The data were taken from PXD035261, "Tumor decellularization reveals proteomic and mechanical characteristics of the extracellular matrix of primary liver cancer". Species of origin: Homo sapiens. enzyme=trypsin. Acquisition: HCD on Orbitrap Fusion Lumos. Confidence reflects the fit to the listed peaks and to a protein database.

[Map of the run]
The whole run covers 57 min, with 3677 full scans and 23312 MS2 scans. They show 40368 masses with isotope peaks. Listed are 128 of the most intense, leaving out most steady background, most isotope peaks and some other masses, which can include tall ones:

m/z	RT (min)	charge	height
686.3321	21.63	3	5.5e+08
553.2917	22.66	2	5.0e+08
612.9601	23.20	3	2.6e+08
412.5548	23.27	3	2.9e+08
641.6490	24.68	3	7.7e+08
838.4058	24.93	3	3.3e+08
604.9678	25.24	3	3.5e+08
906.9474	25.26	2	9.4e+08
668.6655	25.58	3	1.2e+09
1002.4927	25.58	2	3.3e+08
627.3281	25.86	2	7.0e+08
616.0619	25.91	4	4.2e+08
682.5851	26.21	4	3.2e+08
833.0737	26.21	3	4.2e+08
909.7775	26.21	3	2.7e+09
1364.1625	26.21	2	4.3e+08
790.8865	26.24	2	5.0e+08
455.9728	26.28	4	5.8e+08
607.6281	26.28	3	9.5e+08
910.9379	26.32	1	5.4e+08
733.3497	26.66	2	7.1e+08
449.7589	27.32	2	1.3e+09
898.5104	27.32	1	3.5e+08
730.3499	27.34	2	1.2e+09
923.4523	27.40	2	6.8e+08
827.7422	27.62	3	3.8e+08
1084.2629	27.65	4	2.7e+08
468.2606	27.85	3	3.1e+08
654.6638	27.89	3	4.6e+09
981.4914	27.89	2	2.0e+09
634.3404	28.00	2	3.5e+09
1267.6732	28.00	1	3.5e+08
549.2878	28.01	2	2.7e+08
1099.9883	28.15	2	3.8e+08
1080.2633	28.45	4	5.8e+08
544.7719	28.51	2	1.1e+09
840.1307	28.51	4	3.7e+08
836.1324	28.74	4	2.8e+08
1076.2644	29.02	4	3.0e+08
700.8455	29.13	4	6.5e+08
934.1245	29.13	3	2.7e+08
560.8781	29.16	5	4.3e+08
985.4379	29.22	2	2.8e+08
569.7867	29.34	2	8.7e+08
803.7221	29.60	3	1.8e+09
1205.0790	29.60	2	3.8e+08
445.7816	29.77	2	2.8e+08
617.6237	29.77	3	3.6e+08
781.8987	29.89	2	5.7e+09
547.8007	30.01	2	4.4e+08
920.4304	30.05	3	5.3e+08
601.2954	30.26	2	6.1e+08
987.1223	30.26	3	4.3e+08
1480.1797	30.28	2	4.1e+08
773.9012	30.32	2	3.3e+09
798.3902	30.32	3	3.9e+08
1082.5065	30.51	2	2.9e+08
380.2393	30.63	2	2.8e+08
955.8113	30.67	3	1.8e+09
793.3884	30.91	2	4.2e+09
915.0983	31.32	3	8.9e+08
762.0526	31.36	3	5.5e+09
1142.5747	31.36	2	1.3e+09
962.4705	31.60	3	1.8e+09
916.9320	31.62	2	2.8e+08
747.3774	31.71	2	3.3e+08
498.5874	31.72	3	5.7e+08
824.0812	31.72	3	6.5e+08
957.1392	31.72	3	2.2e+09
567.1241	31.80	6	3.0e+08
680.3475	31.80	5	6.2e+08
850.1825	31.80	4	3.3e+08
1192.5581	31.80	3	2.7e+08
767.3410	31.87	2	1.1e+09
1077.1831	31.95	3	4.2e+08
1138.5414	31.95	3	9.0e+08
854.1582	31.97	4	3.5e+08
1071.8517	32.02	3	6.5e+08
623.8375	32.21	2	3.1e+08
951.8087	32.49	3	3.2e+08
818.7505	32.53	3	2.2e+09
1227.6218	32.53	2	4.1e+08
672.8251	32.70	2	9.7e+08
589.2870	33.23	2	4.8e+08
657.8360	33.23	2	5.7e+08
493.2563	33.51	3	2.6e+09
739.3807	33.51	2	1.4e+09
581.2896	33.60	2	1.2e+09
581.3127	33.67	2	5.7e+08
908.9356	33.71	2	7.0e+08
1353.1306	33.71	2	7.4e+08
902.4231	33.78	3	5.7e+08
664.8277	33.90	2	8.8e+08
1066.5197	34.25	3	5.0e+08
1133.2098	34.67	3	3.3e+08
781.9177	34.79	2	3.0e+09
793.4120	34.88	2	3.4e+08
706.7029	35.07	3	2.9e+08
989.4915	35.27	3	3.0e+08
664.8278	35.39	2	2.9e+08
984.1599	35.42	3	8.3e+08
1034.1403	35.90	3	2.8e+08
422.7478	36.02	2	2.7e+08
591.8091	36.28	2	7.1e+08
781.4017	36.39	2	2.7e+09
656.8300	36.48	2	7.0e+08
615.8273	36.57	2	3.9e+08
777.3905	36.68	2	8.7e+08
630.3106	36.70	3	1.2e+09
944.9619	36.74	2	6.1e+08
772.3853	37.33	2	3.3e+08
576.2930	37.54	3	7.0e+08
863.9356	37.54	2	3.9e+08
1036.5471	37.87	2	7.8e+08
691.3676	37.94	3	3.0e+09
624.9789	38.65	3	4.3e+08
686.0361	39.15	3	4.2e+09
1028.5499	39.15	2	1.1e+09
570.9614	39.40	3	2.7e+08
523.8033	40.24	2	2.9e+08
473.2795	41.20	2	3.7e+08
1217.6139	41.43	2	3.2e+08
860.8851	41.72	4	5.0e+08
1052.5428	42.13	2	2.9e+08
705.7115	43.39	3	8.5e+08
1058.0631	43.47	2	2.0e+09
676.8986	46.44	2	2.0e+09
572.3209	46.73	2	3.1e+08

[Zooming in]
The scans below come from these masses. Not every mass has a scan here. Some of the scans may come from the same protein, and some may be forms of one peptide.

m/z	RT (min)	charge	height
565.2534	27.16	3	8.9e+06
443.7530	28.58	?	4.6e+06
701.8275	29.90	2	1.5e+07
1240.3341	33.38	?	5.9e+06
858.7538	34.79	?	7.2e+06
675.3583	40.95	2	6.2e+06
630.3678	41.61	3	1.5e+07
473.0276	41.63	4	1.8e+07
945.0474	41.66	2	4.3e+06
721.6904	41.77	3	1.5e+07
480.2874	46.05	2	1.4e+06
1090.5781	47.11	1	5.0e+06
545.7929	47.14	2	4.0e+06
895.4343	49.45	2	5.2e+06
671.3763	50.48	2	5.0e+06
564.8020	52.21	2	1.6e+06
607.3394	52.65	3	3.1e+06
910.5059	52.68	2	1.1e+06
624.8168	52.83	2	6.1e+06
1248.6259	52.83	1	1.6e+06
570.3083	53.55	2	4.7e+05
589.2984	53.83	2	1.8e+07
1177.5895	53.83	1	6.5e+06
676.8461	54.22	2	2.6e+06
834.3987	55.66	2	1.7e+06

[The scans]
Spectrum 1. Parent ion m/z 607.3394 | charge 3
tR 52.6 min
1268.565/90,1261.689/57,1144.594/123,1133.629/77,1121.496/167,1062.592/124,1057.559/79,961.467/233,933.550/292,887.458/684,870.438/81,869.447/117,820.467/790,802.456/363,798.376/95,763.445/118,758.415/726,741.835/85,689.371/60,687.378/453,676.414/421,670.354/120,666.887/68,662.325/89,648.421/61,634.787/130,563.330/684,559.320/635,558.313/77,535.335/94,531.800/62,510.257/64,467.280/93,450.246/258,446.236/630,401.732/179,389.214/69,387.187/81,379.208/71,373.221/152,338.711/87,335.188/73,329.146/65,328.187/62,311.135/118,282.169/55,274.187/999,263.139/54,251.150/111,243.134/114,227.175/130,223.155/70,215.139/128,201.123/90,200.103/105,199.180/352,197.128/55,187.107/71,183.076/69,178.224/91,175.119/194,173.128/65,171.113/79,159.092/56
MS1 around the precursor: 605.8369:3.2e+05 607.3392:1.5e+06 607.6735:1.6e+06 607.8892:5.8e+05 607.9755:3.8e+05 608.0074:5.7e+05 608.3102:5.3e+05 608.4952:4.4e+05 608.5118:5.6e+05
Peptide call: HIQALISGIEAQLGDVR - 99%
From: Keratin, type I cytoskeletal 19 (KRT19, P08727) (or a close relative)
Fragment ions: 175.119 (y1) | 274.187 (y2) | 389.214 (y3) | 446.236 (y4) | 559.320 (y5) | 687.378 (y6) | 758.415 (y7) | 887.458 (y8) | 1057.559 (y10) | 1144.594 (y11) | 251.150 (b2) | 379.208 (b3) | 450.246 (b4) | 563.330 (b5) | 282.169 (b5^2+) | 676.414 (b6) | 338.711 (b6^2+) | 763.445 (b7) | 820.467 (b8) | 933.550 (b9) | 467.280 (b9^2+) | 1062.592 (b10) | 531.800 (b10^2+) | 1133.629 (b11) | 1261.689 (b12) | 670.354 (y6-NH3) | 335.188 (y6-H2O^2+) | 869.447 (y8-H2O) | 870.438 (y8-NH3) | 373.221 (b7-H2O^2+) | 802.456 (b8-H2O) | 401.732 (b8-H2O^2+) | 558.313 (b11-H2O^2+) | 223.155 (a2) | 535.335 (a5) | 648.421 (a6) | 171.113 (int(GI)) | 173.128 (int(IS-CO)) | 199.180 (int(LI-CO)) | 200.103 (int(QA)) | 201.123 (int(IS)) | 215.139 (int(IE-CO)) | 227.175 (int(LI)) | 243.134 (int(IE)) | 311.135 (int(EAQ-H2O)) | 329.146 (int(EAQ)) | 387.187 (int(SGIE))

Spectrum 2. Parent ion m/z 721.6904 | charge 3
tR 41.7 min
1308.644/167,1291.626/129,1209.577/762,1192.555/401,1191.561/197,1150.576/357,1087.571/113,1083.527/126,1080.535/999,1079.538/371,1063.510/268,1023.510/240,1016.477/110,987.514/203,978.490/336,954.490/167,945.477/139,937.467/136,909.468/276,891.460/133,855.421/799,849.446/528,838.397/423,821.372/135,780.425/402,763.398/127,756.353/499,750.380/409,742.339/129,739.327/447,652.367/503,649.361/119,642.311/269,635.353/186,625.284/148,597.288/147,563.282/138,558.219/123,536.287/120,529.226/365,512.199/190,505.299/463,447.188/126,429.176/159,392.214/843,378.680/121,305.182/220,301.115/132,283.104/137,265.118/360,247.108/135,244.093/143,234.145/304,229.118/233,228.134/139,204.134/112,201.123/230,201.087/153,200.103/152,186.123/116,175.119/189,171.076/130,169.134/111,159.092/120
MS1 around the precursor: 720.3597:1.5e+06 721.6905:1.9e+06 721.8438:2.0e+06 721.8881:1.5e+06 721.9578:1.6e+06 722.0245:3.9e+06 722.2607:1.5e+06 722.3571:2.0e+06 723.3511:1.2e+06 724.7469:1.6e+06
Peptide call: LGEDNINVVEGNEQFISASK - 99%
From: Serine protease 1 (PRSS1, P00760, Bos taurus), a common contaminant
Fragment ions: 234.145 (y2) | 305.182 (y3) | 392.214 (y4) | 505.299 (y5) | 652.367 (y6) | 780.425 (y7) | 909.468 (y8) | 1023.510 (y9) | 1080.535 (y10) | 1209.577 (y11) | 1308.644 (y12) | 529.226 (b5) | 642.311 (b6) | 756.353 (b7) | 855.421 (b8) | 954.490 (b9) | 1083.527 (b10) | 763.398 (y7-NH3) | 891.460 (y8-H2O) | 1063.510 (y10-NH3) | 1191.561 (y11-H2O) | 1192.555 (y11-NH3) | 1291.626 (y12-NH3) | 1016.477 (y19-H2O^2+) | 512.199 (b5-NH3) | 625.284 (b6-NH3) | 739.327 (b7-NH3) | 838.397 (b8-NH3) | 937.467 (b9-NH3) | 201.123 (int(IS)) | 228.134 (int(NI)) | 229.118 (int(VE)) | 244.093 (int(NE)) | 283.104 (int(EGN-H2O)) | 301.115 (int(EGN)) | 429.176 (int(GNEQ))

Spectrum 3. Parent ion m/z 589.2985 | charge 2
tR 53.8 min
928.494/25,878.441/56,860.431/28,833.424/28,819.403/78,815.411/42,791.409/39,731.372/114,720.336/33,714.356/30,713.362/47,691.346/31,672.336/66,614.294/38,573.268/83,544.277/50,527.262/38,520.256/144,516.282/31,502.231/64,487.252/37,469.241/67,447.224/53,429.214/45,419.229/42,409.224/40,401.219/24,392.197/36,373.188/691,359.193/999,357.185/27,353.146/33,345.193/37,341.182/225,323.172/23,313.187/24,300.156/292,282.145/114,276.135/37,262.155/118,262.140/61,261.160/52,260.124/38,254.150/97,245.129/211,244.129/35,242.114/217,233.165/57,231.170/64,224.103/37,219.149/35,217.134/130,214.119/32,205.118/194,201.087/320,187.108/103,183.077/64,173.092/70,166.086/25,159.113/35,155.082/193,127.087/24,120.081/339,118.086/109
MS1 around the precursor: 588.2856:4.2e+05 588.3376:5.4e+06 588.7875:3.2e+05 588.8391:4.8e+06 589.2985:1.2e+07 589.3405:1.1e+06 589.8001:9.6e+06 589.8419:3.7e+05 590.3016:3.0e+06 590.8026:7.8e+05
Peptide call: EAVFPFQPGSV - 99%
From: Galectin-1 (LGALS1, P09382)
Fragment ions: 118.086 (y1) | 205.118 (y2) | 262.140 (y3) | 359.193 (y4) | 487.252 (y5) | 731.372 (y7) | 878.441 (y8) | 201.087 (b2) | 300.156 (b3) | 447.224 (b4) | 544.277 (b5) | 691.346 (b6) | 819.403 (b7) | 187.108 (y2-H2O) | 244.129 (y3-H2O) | 341.182 (y4-H2O) | 469.241 (y5-H2O) | 713.362 (y7-H2O) | 860.431 (y8-H2O) | 183.077 (b2-H2O) | 282.145 (b3-H2O) | 429.214 (b4-H2O) | 173.092 (a2) | 419.229 (a4) | 516.282 (a5) | 791.409 (a7) | 127.087 (int(PG-CO)) | 155.082 (int(PG)) | 217.134 (int(FP-CO)) | 224.103 (int(PGS-H2O)) | 242.114 (int(PGS)) | 245.129 (int(FP)) | 276.135 (int(FQ)) | 373.188 (int(PFQ)) | 392.197 (int(FPF)) | 520.256 (int(FPFQ)) | 527.262 (int(PFQPG)) | 614.294 (int(PFQPGS)) | 120.081 (F immonium)

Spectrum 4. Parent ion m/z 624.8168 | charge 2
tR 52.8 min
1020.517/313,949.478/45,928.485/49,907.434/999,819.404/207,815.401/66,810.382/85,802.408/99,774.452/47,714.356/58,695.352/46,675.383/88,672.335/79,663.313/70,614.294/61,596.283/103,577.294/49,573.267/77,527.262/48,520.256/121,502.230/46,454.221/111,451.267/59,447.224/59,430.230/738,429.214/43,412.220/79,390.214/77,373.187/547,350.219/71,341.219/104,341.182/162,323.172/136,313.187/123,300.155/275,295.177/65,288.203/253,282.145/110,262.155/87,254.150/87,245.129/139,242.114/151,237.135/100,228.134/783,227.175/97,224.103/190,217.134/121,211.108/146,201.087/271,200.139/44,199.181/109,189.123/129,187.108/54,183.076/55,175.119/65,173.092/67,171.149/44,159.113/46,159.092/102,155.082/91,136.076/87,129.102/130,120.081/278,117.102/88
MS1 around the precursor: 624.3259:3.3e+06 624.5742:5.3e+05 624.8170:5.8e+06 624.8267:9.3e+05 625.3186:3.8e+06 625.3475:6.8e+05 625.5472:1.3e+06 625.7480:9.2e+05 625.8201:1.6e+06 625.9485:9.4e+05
Compared with scan 3, the neutral mass is about 71.04 Da heavier. Shared peaks include that scan's b2, b3, b4 and b7. Moved by the same mass: scan 3's y1 to 189.123 (y2 here), y4 to 430.230 (y5 here), y7 to 802.408 (y8 here), y8 to 949.478 (y9 here).
Peptide call: EAVFPFQPGSVA - 85%
From: Galectin-1 (LGALS1, P09382)
Fragment ions: 189.123 (y2) | 430.230 (y5) | 802.408 (y8) | 949.478 (y9) | 201.087 (b2) | 300.155 (b3) | 447.224 (b4) | 819.404 (b7) | 412.220 (y5-H2O) | 183.076 (b2-H2O) | 282.145 (b3-H2O) | 429.214 (b4-H2O) | 173.092 (a2) | 224.103 (int(PGS-H2O)) | 242.114 (int(PGS)) | 341.182 (int(PGSV)) | 373.187 (int(PFQ)) | 520.256 (int(FPFQ)) | 527.262 (int(PFQPG)) | 614.294 (int(PFQPGS)) | 120.081 (F immonium)

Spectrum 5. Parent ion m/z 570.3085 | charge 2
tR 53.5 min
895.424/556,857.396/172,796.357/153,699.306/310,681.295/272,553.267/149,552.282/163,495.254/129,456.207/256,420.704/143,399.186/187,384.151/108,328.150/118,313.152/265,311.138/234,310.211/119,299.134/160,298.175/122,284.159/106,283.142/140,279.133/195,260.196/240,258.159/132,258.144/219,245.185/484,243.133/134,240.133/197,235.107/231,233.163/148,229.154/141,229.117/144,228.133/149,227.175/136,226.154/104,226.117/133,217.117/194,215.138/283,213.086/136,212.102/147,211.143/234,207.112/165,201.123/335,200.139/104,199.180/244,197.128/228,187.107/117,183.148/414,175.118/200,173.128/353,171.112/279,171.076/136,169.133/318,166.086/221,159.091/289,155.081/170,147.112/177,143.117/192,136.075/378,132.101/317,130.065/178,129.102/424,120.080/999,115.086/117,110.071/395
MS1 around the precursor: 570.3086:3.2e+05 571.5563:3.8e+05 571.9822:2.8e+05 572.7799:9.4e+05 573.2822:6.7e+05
Peptide call: WVDPNSPVLL - 70%
From: Aldo-keto reductase family 1 member C1 (AKR1C1, Q04828) (or a close relative), if the peptide is right
Fragment ions: 132.101 (y1) | 245.185 (y2) | 699.306 (b6) | 796.357 (b7) | 895.424 (b8) | 227.175 (y2-H2O) | 681.295 (b6-H2O) | 258.159 (a2) | 159.091 (W immonium)

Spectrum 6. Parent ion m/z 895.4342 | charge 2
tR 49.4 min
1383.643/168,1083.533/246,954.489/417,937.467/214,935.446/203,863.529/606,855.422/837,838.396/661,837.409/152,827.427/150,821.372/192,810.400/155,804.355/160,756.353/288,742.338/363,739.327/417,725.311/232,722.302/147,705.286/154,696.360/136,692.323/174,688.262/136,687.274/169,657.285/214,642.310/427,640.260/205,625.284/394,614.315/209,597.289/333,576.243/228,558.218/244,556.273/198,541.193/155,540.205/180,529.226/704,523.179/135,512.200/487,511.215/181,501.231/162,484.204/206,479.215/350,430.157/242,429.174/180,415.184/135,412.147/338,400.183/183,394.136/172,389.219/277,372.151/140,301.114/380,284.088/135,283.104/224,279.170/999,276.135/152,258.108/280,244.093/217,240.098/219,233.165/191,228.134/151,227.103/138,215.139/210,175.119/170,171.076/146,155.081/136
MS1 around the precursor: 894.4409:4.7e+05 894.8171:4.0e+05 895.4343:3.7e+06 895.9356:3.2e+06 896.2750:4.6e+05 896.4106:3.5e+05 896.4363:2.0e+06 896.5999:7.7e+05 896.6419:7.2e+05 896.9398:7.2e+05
Against scan 2, this peptide measures about 373.20 Da lighter. The peaks in common include that scan's b5, b6, b7, b8, b9 and b10. Shifted by that mass: scan 2's y6 to 279.170 (y2 here), y12 to 935.446 (y8 here).
Peptide call: LGEDNINVVEGNEQFI - 99%
From: Serine protease 1 (PRSS1, P00760, Bos taurus), a common contaminant
Fragment ions: 279.170 (y2) | 935.446 (y8) | 415.184 (b4) | 529.226 (b5) | 642.310 (b6) | 756.353 (b7) | 855.422 (b8) | 954.489 (b9) | 1083.533 (b10) | 1383.643 (b13) | 389.219 (y3-H2O) | 511.215 (b5-H2O) | 512.200 (b5-NH3) | 625.284 (b6-NH3) | 739.327 (b7-NH3) | 837.409 (b8-H2O) | 838.396 (b8-NH3) | 937.467 (b9-NH3) | 501.231 (a5) | 614.315 (a6) | 827.427 (a8) | 228.134 (int(NI)) | 240.098 (int(EQ-H2O)) | 244.093 (int(NE)) | 258.108 (int(EQ)) | 276.135 (int(QF)) | 283.104 (int(EGN-H2O)) | 301.114 (int(EGN)) | 372.151 (int(NEQ)) | 400.183 (int(VEGN)) | 429.174 (int(GNEQ)) | 430.157 (int(EGNE))

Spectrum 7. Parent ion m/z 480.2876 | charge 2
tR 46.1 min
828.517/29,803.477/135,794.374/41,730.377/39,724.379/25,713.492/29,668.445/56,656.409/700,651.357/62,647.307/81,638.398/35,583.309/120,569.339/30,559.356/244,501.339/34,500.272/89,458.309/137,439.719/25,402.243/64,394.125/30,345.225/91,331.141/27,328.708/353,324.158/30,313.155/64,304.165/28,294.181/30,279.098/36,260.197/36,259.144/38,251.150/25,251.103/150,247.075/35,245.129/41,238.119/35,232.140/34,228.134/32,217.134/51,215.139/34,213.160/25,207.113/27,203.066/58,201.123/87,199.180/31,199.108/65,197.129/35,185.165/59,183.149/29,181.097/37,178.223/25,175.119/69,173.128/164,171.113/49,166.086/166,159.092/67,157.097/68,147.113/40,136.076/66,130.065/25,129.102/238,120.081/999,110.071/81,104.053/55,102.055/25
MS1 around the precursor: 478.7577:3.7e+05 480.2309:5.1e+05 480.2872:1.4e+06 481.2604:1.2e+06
Peptide call: GVFPTLIGR - 99%
From: Sushi repeat-containing protein SRPX (SRPX, P78539)
Fragment ions: 175.119 (y1) | 232.140 (y2) | 345.225 (y3) | 458.309 (y4) | 559.356 (y5) | 656.409 (y6) | 328.708 (y6^2+) | 803.477 (y7) | 402.243 (y7^2+) | 157.097 (b2) | 304.165 (b3) | 638.398 (y6-H2O) | 129.102 (a2) | 171.113 (int(IG)) | 181.097 (int(PT-H2O)) | 197.129 (int(TL-H2O)) | 199.108 (int(PT)) | 215.139 (int(TL)) | 217.134 (int(FP-CO)) | 245.129 (int(FP)) | 120.081 (F immonium)

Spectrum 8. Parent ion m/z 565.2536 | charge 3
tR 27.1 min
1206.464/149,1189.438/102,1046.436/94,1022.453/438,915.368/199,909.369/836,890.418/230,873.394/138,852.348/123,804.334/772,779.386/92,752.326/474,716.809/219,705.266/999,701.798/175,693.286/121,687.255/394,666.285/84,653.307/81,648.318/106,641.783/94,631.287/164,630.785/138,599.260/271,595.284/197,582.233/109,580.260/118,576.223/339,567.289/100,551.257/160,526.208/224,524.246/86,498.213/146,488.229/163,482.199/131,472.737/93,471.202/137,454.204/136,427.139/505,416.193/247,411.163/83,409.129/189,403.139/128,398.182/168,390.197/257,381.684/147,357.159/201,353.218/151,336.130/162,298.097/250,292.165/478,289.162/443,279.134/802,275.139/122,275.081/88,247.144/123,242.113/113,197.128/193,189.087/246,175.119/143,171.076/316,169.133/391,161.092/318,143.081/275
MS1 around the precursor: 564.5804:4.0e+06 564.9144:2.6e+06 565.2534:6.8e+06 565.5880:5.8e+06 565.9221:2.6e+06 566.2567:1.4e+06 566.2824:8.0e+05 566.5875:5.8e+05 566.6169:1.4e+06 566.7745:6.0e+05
Peptide call: YKPVC[+57.0215]NQVEC[+57.0215]HPY - 99%
From: Aldo-keto reductase family 1 member C1 (AKR1C1, Q04828) (or a close relative)
Fragment ions: 279.134 (y2) | 416.193 (y3) | 576.223 (y4) | 705.266 (y5) | 804.334 (y6) | 1046.436 (y8) | 1206.464 (y9) | 701.798 (y11^2+) | 292.165 (b2) | 648.318 (b5) | 381.684 (b6^2+) | 890.418 (b7) | 398.182 (y3-H2O) | 687.255 (y5-H2O) | 915.368 (y7-NH3) | 1189.438 (y9-NH3) | 693.286 (y11-NH3^2+) | 275.139 (b2-NH3) | 631.287 (b5-NH3) | 873.394 (b7-NH3) | 551.257 (b9-NH3^2+) | 630.785 (b10-H2O^2+) | 169.133 (int(PV-CO)) | 197.128 (int(PV)) | 275.081 (int(C[+57.0215]N)) | 298.097 (int(C[+57.0215]H)) | 357.159 (int(PVC[+57.0215])) | 403.139 (int(C[+57.0215]NQ)) | 409.129 (int(EC[+57.0215]H-H2O)) | 427.139 (int(EC[+57.0215]H)) | 471.202 (int(PVC[+57.0215]N)) | 526.208 (int(VEC[+57.0215]H)) | 599.260 (int(PVC[+57.0215]NQ))

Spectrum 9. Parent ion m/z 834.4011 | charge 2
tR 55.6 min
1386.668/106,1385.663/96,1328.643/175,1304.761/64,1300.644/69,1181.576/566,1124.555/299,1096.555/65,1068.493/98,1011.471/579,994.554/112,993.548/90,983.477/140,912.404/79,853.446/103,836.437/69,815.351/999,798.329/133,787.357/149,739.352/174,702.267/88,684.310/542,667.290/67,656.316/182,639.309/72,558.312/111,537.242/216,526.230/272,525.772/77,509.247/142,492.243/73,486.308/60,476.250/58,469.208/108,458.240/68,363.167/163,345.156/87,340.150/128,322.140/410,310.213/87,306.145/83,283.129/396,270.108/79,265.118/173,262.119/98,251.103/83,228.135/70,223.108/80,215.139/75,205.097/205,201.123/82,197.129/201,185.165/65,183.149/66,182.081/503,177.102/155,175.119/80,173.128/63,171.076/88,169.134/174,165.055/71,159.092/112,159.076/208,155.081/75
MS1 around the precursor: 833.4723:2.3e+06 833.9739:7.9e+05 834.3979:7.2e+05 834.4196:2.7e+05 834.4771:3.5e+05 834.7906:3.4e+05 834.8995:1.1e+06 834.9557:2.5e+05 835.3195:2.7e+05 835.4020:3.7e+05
Peptide call: LNDGHFMPVLGFGTY - 99%
From: Aldo-keto reductase family 1 member C1 (AKR1C1, Q04828) (or a close relative)
Fragment ions: 182.081 (y1) | 283.129 (y2) | 340.150 (y3) | 853.446 (y8) | 228.135 (b2) | 537.242 (b5) | 684.310 (b6) | 815.351 (b7) | 912.404 (b8) | 1011.471 (b9) | 1124.555 (b10) | 1181.576 (b11) | 1328.643 (b12) | 1385.663 (b13) | 265.118 (y2-H2O) | 322.140 (y3-H2O) | 469.208 (y4-H2O) | 526.230 (y5-H2O) | 639.309 (y6-H2O) | 667.290 (b6-NH3) | 798.329 (b7-NH3) | 656.316 (b12-NH3^2+) | 509.247 (a5) | 787.357 (a7) | 983.477 (a9) | 1096.555 (a10) | 1300.644 (a12) | 159.076 (int(GT)) | 169.134 (int(PV-CO)) | 177.102 (int(GF-CO)) | 197.129 (int(PV)) | 205.097 (int(GF)) | 262.119 (int(GFG)) | 306.145 (int(FGT)) | 310.213 (int(PVL)) | 363.167 (int(GFGT)) | 1386.668 (b13 isotope)

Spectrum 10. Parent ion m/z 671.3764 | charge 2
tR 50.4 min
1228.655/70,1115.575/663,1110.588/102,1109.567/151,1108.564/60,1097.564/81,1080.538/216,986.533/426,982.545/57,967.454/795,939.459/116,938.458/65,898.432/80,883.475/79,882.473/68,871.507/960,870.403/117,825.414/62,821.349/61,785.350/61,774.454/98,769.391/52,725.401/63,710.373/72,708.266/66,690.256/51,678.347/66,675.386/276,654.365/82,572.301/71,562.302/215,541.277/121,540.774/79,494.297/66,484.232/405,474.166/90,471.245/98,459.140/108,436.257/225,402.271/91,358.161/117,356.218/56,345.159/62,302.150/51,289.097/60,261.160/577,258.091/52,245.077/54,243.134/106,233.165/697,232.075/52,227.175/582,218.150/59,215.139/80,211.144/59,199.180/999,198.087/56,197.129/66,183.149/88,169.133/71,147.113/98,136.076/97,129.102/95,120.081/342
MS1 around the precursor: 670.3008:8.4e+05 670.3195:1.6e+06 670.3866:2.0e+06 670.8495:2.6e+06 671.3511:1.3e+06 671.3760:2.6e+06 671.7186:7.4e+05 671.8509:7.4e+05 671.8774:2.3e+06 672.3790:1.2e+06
Peptide call: LLEDPVLC[+57.0215]ALAK - 99%
From: Aldo-keto reductase family 1 member C1 (AKR1C1, Q04828) (or a close relative)
Fragment ions: 147.113 (y1) | 218.150 (y2) | 402.271 (y4) | 562.302 (y5) | 675.386 (y6) | 774.454 (y7) | 871.507 (y8) | 436.257 (y8^2+) | 986.533 (y9) | 1115.575 (y10) | 1228.655 (y11) | 227.175 (b2) | 356.218 (b3) | 471.245 (b4) | 129.102 (y1-H2O) | 1097.564 (y10-H2O) | 199.180 (a2) | 169.133 (int(PV-CO)) | 197.129 (int(PV)) | 215.139 (int(LE-CO)) | 232.075 (int(C[+57.0215]A)) | 243.134 (int(LE)) | 245.077 (int(ED)) | 345.159 (int(LC[+57.0215]A)) | 358.161 (int(LED)) | 541.277 (int(PVLC[+57.0215]A)) | 654.365 (int(PVLC[+57.0215]AL))

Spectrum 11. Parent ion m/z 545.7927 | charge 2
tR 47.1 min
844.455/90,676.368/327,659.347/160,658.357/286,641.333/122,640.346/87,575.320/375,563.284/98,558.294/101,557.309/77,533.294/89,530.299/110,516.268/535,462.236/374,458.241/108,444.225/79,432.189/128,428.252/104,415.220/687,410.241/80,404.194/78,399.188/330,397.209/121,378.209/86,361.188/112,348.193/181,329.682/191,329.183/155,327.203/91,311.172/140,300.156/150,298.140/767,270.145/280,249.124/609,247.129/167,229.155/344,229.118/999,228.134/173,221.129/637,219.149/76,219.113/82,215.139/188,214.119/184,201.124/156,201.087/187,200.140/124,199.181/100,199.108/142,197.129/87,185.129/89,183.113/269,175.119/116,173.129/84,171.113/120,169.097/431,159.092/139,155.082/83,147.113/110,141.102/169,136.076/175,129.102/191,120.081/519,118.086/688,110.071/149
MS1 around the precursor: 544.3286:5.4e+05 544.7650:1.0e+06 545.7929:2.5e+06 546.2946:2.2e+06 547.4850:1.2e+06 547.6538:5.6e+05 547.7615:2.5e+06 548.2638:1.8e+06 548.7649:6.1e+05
Peptide call: TFVNITPAEV - 99%
From: Profilin-1 (PFN1, P07737)
Fragment ions: 118.086 (y1) | 247.129 (y2) | 415.220 (y4) | 516.268 (y5) | 249.124 (b2) | 348.193 (b3) | 462.236 (b4) | 575.320 (b5) | 676.368 (b6) | 844.455 (b8) | 229.118 (y2-H2O) | 300.156 (y3-H2O) | 397.209 (y4-H2O) | 444.225 (b4-H2O) | 557.309 (b5-H2O) | 558.294 (b5-NH3) | 658.357 (b6-H2O) | 659.347 (b6-NH3) | 221.129 (a2) | 141.102 (int(PA-CO)) | 169.097 (int(PA)) | 171.113 (int(TP-CO)) | 197.129 (int(IT-H2O)) | 199.108 (int(TP)) | 200.140 (int(NI-CO)) | 201.087 (int(AE)) | 214.119 (int(VN)) | 215.139 (int(IT)) | 228.134 (int(NI)) | 270.145 (int(TPA)) | 298.140 (int(PAE)) | 311.172 (int(NIT-H2O)) | 327.203 (int(VNI)) | 329.183 (int(NIT)) | 361.188 (int(FVN)) | 399.188 (int(TPAE)) | 428.252 (int(VNIT)) | 120.081 (F immonium)

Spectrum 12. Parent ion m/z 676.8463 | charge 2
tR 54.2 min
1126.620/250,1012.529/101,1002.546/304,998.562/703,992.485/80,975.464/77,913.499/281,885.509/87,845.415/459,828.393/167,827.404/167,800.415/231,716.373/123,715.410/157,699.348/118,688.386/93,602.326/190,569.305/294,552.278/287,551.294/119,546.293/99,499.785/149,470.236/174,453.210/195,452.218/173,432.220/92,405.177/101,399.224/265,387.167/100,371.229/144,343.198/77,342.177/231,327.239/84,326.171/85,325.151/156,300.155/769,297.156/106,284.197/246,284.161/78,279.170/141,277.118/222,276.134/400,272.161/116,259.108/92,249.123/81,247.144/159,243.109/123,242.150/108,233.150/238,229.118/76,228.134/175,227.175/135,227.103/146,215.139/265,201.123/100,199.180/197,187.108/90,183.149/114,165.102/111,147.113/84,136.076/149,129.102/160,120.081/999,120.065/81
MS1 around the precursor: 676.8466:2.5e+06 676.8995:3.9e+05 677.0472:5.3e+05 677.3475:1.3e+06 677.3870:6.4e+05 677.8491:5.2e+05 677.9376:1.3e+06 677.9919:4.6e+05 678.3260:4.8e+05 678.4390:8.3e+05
Peptide call: QNVQVFEFQLT - 99%
From: Aldo-keto reductase family 1 member C1 (AKR1C1, Q04828) (or a close relative)
Fragment ions: 120.065 (y1) | 233.150 (y2) | 243.109 (b2) | 342.177 (b3) | 470.236 (b4) | 569.305 (b5) | 716.373 (b6) | 845.415 (b7) | 992.485 (b8) | 215.139 (y2-H2O) | 343.198 (y3-H2O) | 325.151 (b3-NH3) | 453.210 (b4-NH3) | 551.294 (b5-H2O) | 552.278 (b5-NH3) | 699.348 (b6-NH3) | 827.404 (b7-H2O) | 828.393 (b7-NH3) | 975.464 (b8-NH3) | 387.167 (int(EFQ-H2O)) | 405.177 (int(EFQ)) | 120.081 (F immonium)

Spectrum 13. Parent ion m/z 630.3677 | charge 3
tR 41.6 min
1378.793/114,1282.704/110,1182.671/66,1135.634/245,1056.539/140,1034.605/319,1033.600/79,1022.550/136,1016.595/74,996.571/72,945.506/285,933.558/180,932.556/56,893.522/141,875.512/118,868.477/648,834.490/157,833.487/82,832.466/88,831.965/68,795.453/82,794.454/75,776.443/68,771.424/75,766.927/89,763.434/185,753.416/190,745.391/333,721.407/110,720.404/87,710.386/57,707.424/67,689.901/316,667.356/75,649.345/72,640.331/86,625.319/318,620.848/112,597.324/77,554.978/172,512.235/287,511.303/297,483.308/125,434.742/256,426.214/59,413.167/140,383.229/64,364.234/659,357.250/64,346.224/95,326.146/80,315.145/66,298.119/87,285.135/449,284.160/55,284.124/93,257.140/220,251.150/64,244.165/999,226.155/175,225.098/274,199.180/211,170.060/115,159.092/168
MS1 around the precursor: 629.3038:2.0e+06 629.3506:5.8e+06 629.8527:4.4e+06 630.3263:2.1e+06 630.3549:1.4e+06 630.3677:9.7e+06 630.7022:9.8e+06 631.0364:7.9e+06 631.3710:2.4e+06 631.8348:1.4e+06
Peptide call: LIHFPVSVKPGEEVIPK - 99%
From: Aldo-keto reductase family 1 member C1 (AKR1C1, Q04828) (or a close relative)
Fragment ions: 244.165 (y2) | 357.250 (y3) | 771.424 (y7) | 868.477 (y8) | 434.742 (y8^2+) | 996.571 (y9) | 1182.671 (y11) | 1378.793 (y13) | 689.901 (y13^2+) | 763.434 (y14^2+) | 831.965 (y15^2+) | 554.978 (y15^3+) | 364.234 (b3) | 511.303 (b4) | 707.424 (b6) | 794.454 (b7) | 893.522 (b8) | 766.927 (b14^2+) | 226.155 (y2-H2O) | 753.416 (y7-H2O) | 346.224 (b3-H2O) | 776.443 (b7-H2O) | 875.512 (b8-H2O) | 199.180 (a2) | 483.308 (a4) | 251.150 (int(IH)) | 257.140 (int(HF-CO)) | 284.124 (int(PGE)) | 284.160 (int(PVS)) | 285.135 (int(HF)) | 383.229 (int(PVSV)) | 413.167 (int(PGEE)) | 512.235 (int(PGEEV)) | 625.319 (int(PGEEVI)) | 832.466 (y15^2+ isotope)

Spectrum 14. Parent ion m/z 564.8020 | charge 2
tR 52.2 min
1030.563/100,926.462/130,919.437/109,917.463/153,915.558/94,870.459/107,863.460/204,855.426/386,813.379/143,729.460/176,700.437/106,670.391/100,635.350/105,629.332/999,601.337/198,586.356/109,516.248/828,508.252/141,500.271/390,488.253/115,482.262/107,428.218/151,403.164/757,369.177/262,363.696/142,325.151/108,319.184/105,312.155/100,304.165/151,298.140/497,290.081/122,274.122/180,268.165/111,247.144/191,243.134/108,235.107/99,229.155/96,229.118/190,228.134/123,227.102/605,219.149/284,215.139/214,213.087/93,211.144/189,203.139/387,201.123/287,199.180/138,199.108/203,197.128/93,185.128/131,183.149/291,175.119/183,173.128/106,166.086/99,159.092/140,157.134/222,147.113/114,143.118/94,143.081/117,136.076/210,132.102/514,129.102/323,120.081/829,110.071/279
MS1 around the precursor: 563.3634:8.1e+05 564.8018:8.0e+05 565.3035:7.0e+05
Peptide call: IC[+57.0215]ELLPEAAI - 99%
From: Importin subunit beta-1 (KPNB1, Q14974)
Fragment ions: 132.102 (y1) | 203.139 (y2) | 500.271 (y5) | 274.122 (b2) | 403.164 (b3) | 516.248 (b4) | 629.332 (b5) | 855.426 (b7) | 926.462 (b8) | 185.128 (y2-H2O) | 482.262 (y5-H2O) | 488.253 (a4) | 601.337 (a5) | 298.140 (int(PEA)) | 369.177 (int(PEAA))

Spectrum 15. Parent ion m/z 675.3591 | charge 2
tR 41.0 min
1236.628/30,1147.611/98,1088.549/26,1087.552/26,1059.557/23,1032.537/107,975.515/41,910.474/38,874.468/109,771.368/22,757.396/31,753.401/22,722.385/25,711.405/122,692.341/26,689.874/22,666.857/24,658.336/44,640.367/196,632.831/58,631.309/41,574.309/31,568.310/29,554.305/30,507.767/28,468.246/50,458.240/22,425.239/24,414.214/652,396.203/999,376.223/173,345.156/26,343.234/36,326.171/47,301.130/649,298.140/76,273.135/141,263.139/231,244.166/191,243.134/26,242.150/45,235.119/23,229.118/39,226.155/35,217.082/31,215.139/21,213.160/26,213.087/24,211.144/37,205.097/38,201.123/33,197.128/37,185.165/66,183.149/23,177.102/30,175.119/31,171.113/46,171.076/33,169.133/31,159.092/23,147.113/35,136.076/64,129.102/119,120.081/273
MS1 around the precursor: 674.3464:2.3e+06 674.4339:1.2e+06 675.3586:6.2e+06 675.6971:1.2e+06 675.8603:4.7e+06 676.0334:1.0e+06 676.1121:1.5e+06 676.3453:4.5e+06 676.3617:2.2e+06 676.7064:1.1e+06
Peptide call: LGFGTYAPAEVPK - 99%
From: Aldo-keto reductase family 1 member C1 (AKR1C1, Q04828) (or a close relative)
Fragment ions: 147.113 (y1) | 244.166 (y2) | 343.234 (y3) | 640.367 (y6) | 711.405 (y7) | 874.468 (y8) | 975.515 (y9) | 1032.537 (y10) | 1236.628 (y12) | 171.113 (b2) | 129.102 (y1-H2O) | 226.155 (y2-H2O) | 507.767 (y10-H2O^2+) | 458.240 (b5-H2O) | 692.341 (b7-H2O) | 1088.549 (b11-H2O) | 298.140 (int(PAE)) | 326.171 (int(EVP)) | 120.081 (F immonium) | 136.076 (Y immonium)

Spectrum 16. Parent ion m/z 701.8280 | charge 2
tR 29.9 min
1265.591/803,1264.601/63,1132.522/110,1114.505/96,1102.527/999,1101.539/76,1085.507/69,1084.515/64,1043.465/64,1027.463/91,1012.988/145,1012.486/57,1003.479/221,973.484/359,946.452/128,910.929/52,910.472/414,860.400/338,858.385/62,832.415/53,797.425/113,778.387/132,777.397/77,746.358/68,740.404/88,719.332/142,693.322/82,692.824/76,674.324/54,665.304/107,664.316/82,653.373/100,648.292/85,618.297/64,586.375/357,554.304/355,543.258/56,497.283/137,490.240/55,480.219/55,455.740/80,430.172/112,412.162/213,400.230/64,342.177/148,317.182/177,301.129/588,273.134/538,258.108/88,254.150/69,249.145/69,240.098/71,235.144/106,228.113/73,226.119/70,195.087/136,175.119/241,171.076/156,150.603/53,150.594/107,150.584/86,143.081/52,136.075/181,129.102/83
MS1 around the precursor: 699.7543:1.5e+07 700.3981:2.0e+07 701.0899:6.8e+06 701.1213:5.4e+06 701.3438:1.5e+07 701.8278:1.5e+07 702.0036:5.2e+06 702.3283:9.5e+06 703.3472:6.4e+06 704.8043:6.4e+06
Peptide call: HYQ[+0.9840]INQQWER - 99%
From: Fibronectin (FN1, P02751)
Fragment ions: 175.119 (y1) | 490.240 (y3) | 618.297 (y4) | 746.358 (y5) | 860.400 (y6) | 973.484 (y7) | 1102.527 (y8) | 1265.591 (y9) | 301.129 (b2) | 430.172 (b3) | 543.258 (b4) | 1084.515 (y8-H2O) | 1085.507 (y8-NH3) | 412.162 (b3-H2O) | 273.134 (a2) | 692.824 (prec-H2O^2+) | 136.075 (Y immonium) | 693.322 (prec-H2O^2+ isotope)

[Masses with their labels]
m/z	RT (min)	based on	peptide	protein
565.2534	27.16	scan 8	YKPVC[+57.0215]NQVEC[+57.0215]HPY	AKR1C1 (or a close relative)
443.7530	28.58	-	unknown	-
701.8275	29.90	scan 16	HYQ[+0.9840]INQQWER	FN1
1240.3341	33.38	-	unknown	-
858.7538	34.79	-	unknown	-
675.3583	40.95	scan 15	LGFGTYAPAEVPK	AKR1C1 (or a close relative)
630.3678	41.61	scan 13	LIHFPVSVKPGEEVIPK	AKR1C1 (or a close relative)
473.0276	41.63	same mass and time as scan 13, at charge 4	LIHFPVSVKPGEEVIPK	AKR1C1 (or a close relative)
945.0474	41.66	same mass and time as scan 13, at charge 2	LIHFPVSVKPGEEVIPK	AKR1C1 (or a close relative)
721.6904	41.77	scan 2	LGEDNINVVEGNEQFISASK	PRSS1 of Bos taurus, a contaminant
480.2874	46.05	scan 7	GVFPTLIGR	SRPX
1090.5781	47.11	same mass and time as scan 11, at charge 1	TFVNITPAEV	PFN1
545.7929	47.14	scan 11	TFVNITPAEV	PFN1
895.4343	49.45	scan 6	LGEDNINVVEGNEQFI	PRSS1 of Bos taurus, a contaminant
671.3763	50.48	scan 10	LLEDPVLC[+57.0215]ALAK	AKR1C1 (or a close relative)
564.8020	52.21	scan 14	IC[+57.0215]ELLPEAAI	KPNB1
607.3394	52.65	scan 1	HIQALISGIEAQLGDVR	KRT19 (or a close relative)
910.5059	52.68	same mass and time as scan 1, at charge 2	HIQALISGIEAQLGDVR	KRT19 (or a close relative)
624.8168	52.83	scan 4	EAVFPFQPGSVA	LGALS1
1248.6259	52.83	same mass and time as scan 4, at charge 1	EAVFPFQPGSVA	LGALS1
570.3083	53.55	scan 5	WVDPNSPVLL (uncertain)	AKR1C1 (or a close relative), if the peptide is right
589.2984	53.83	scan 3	EAVFPFQPGSV	LGALS1
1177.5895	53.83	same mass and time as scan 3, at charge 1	EAVFPFQPGSV	LGALS1
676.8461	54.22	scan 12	QNVQVFEFQLT	AKR1C1 (or a close relative)
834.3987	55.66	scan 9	LNDGHFMPVLGFGTY	AKR1C1 (or a close relative)

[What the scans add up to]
- Scans 2 and 6: 2 peptides of Serine protease 1 (PRSS1, P00760, Bos taurus), a common contaminant. These scans cover residues 73-92 of its 246 residues.
- Scans 3 and 4: 2 peptides of Galectin-1 (LGALS1, P09382). These scans cover residues 75-86 of its 135 residues.
- Scans 8, 9, 10, 12, 13 and 15: 6 peptides of Aldo-keto reductase family 1 member C1 (AKR1C1, Q04828). These scans cover residues 10-31, 115-131, 184-196, 235-246 and 279-289 of its 323 residues. Each could also come from a close relative. Scan 5 may belong here too.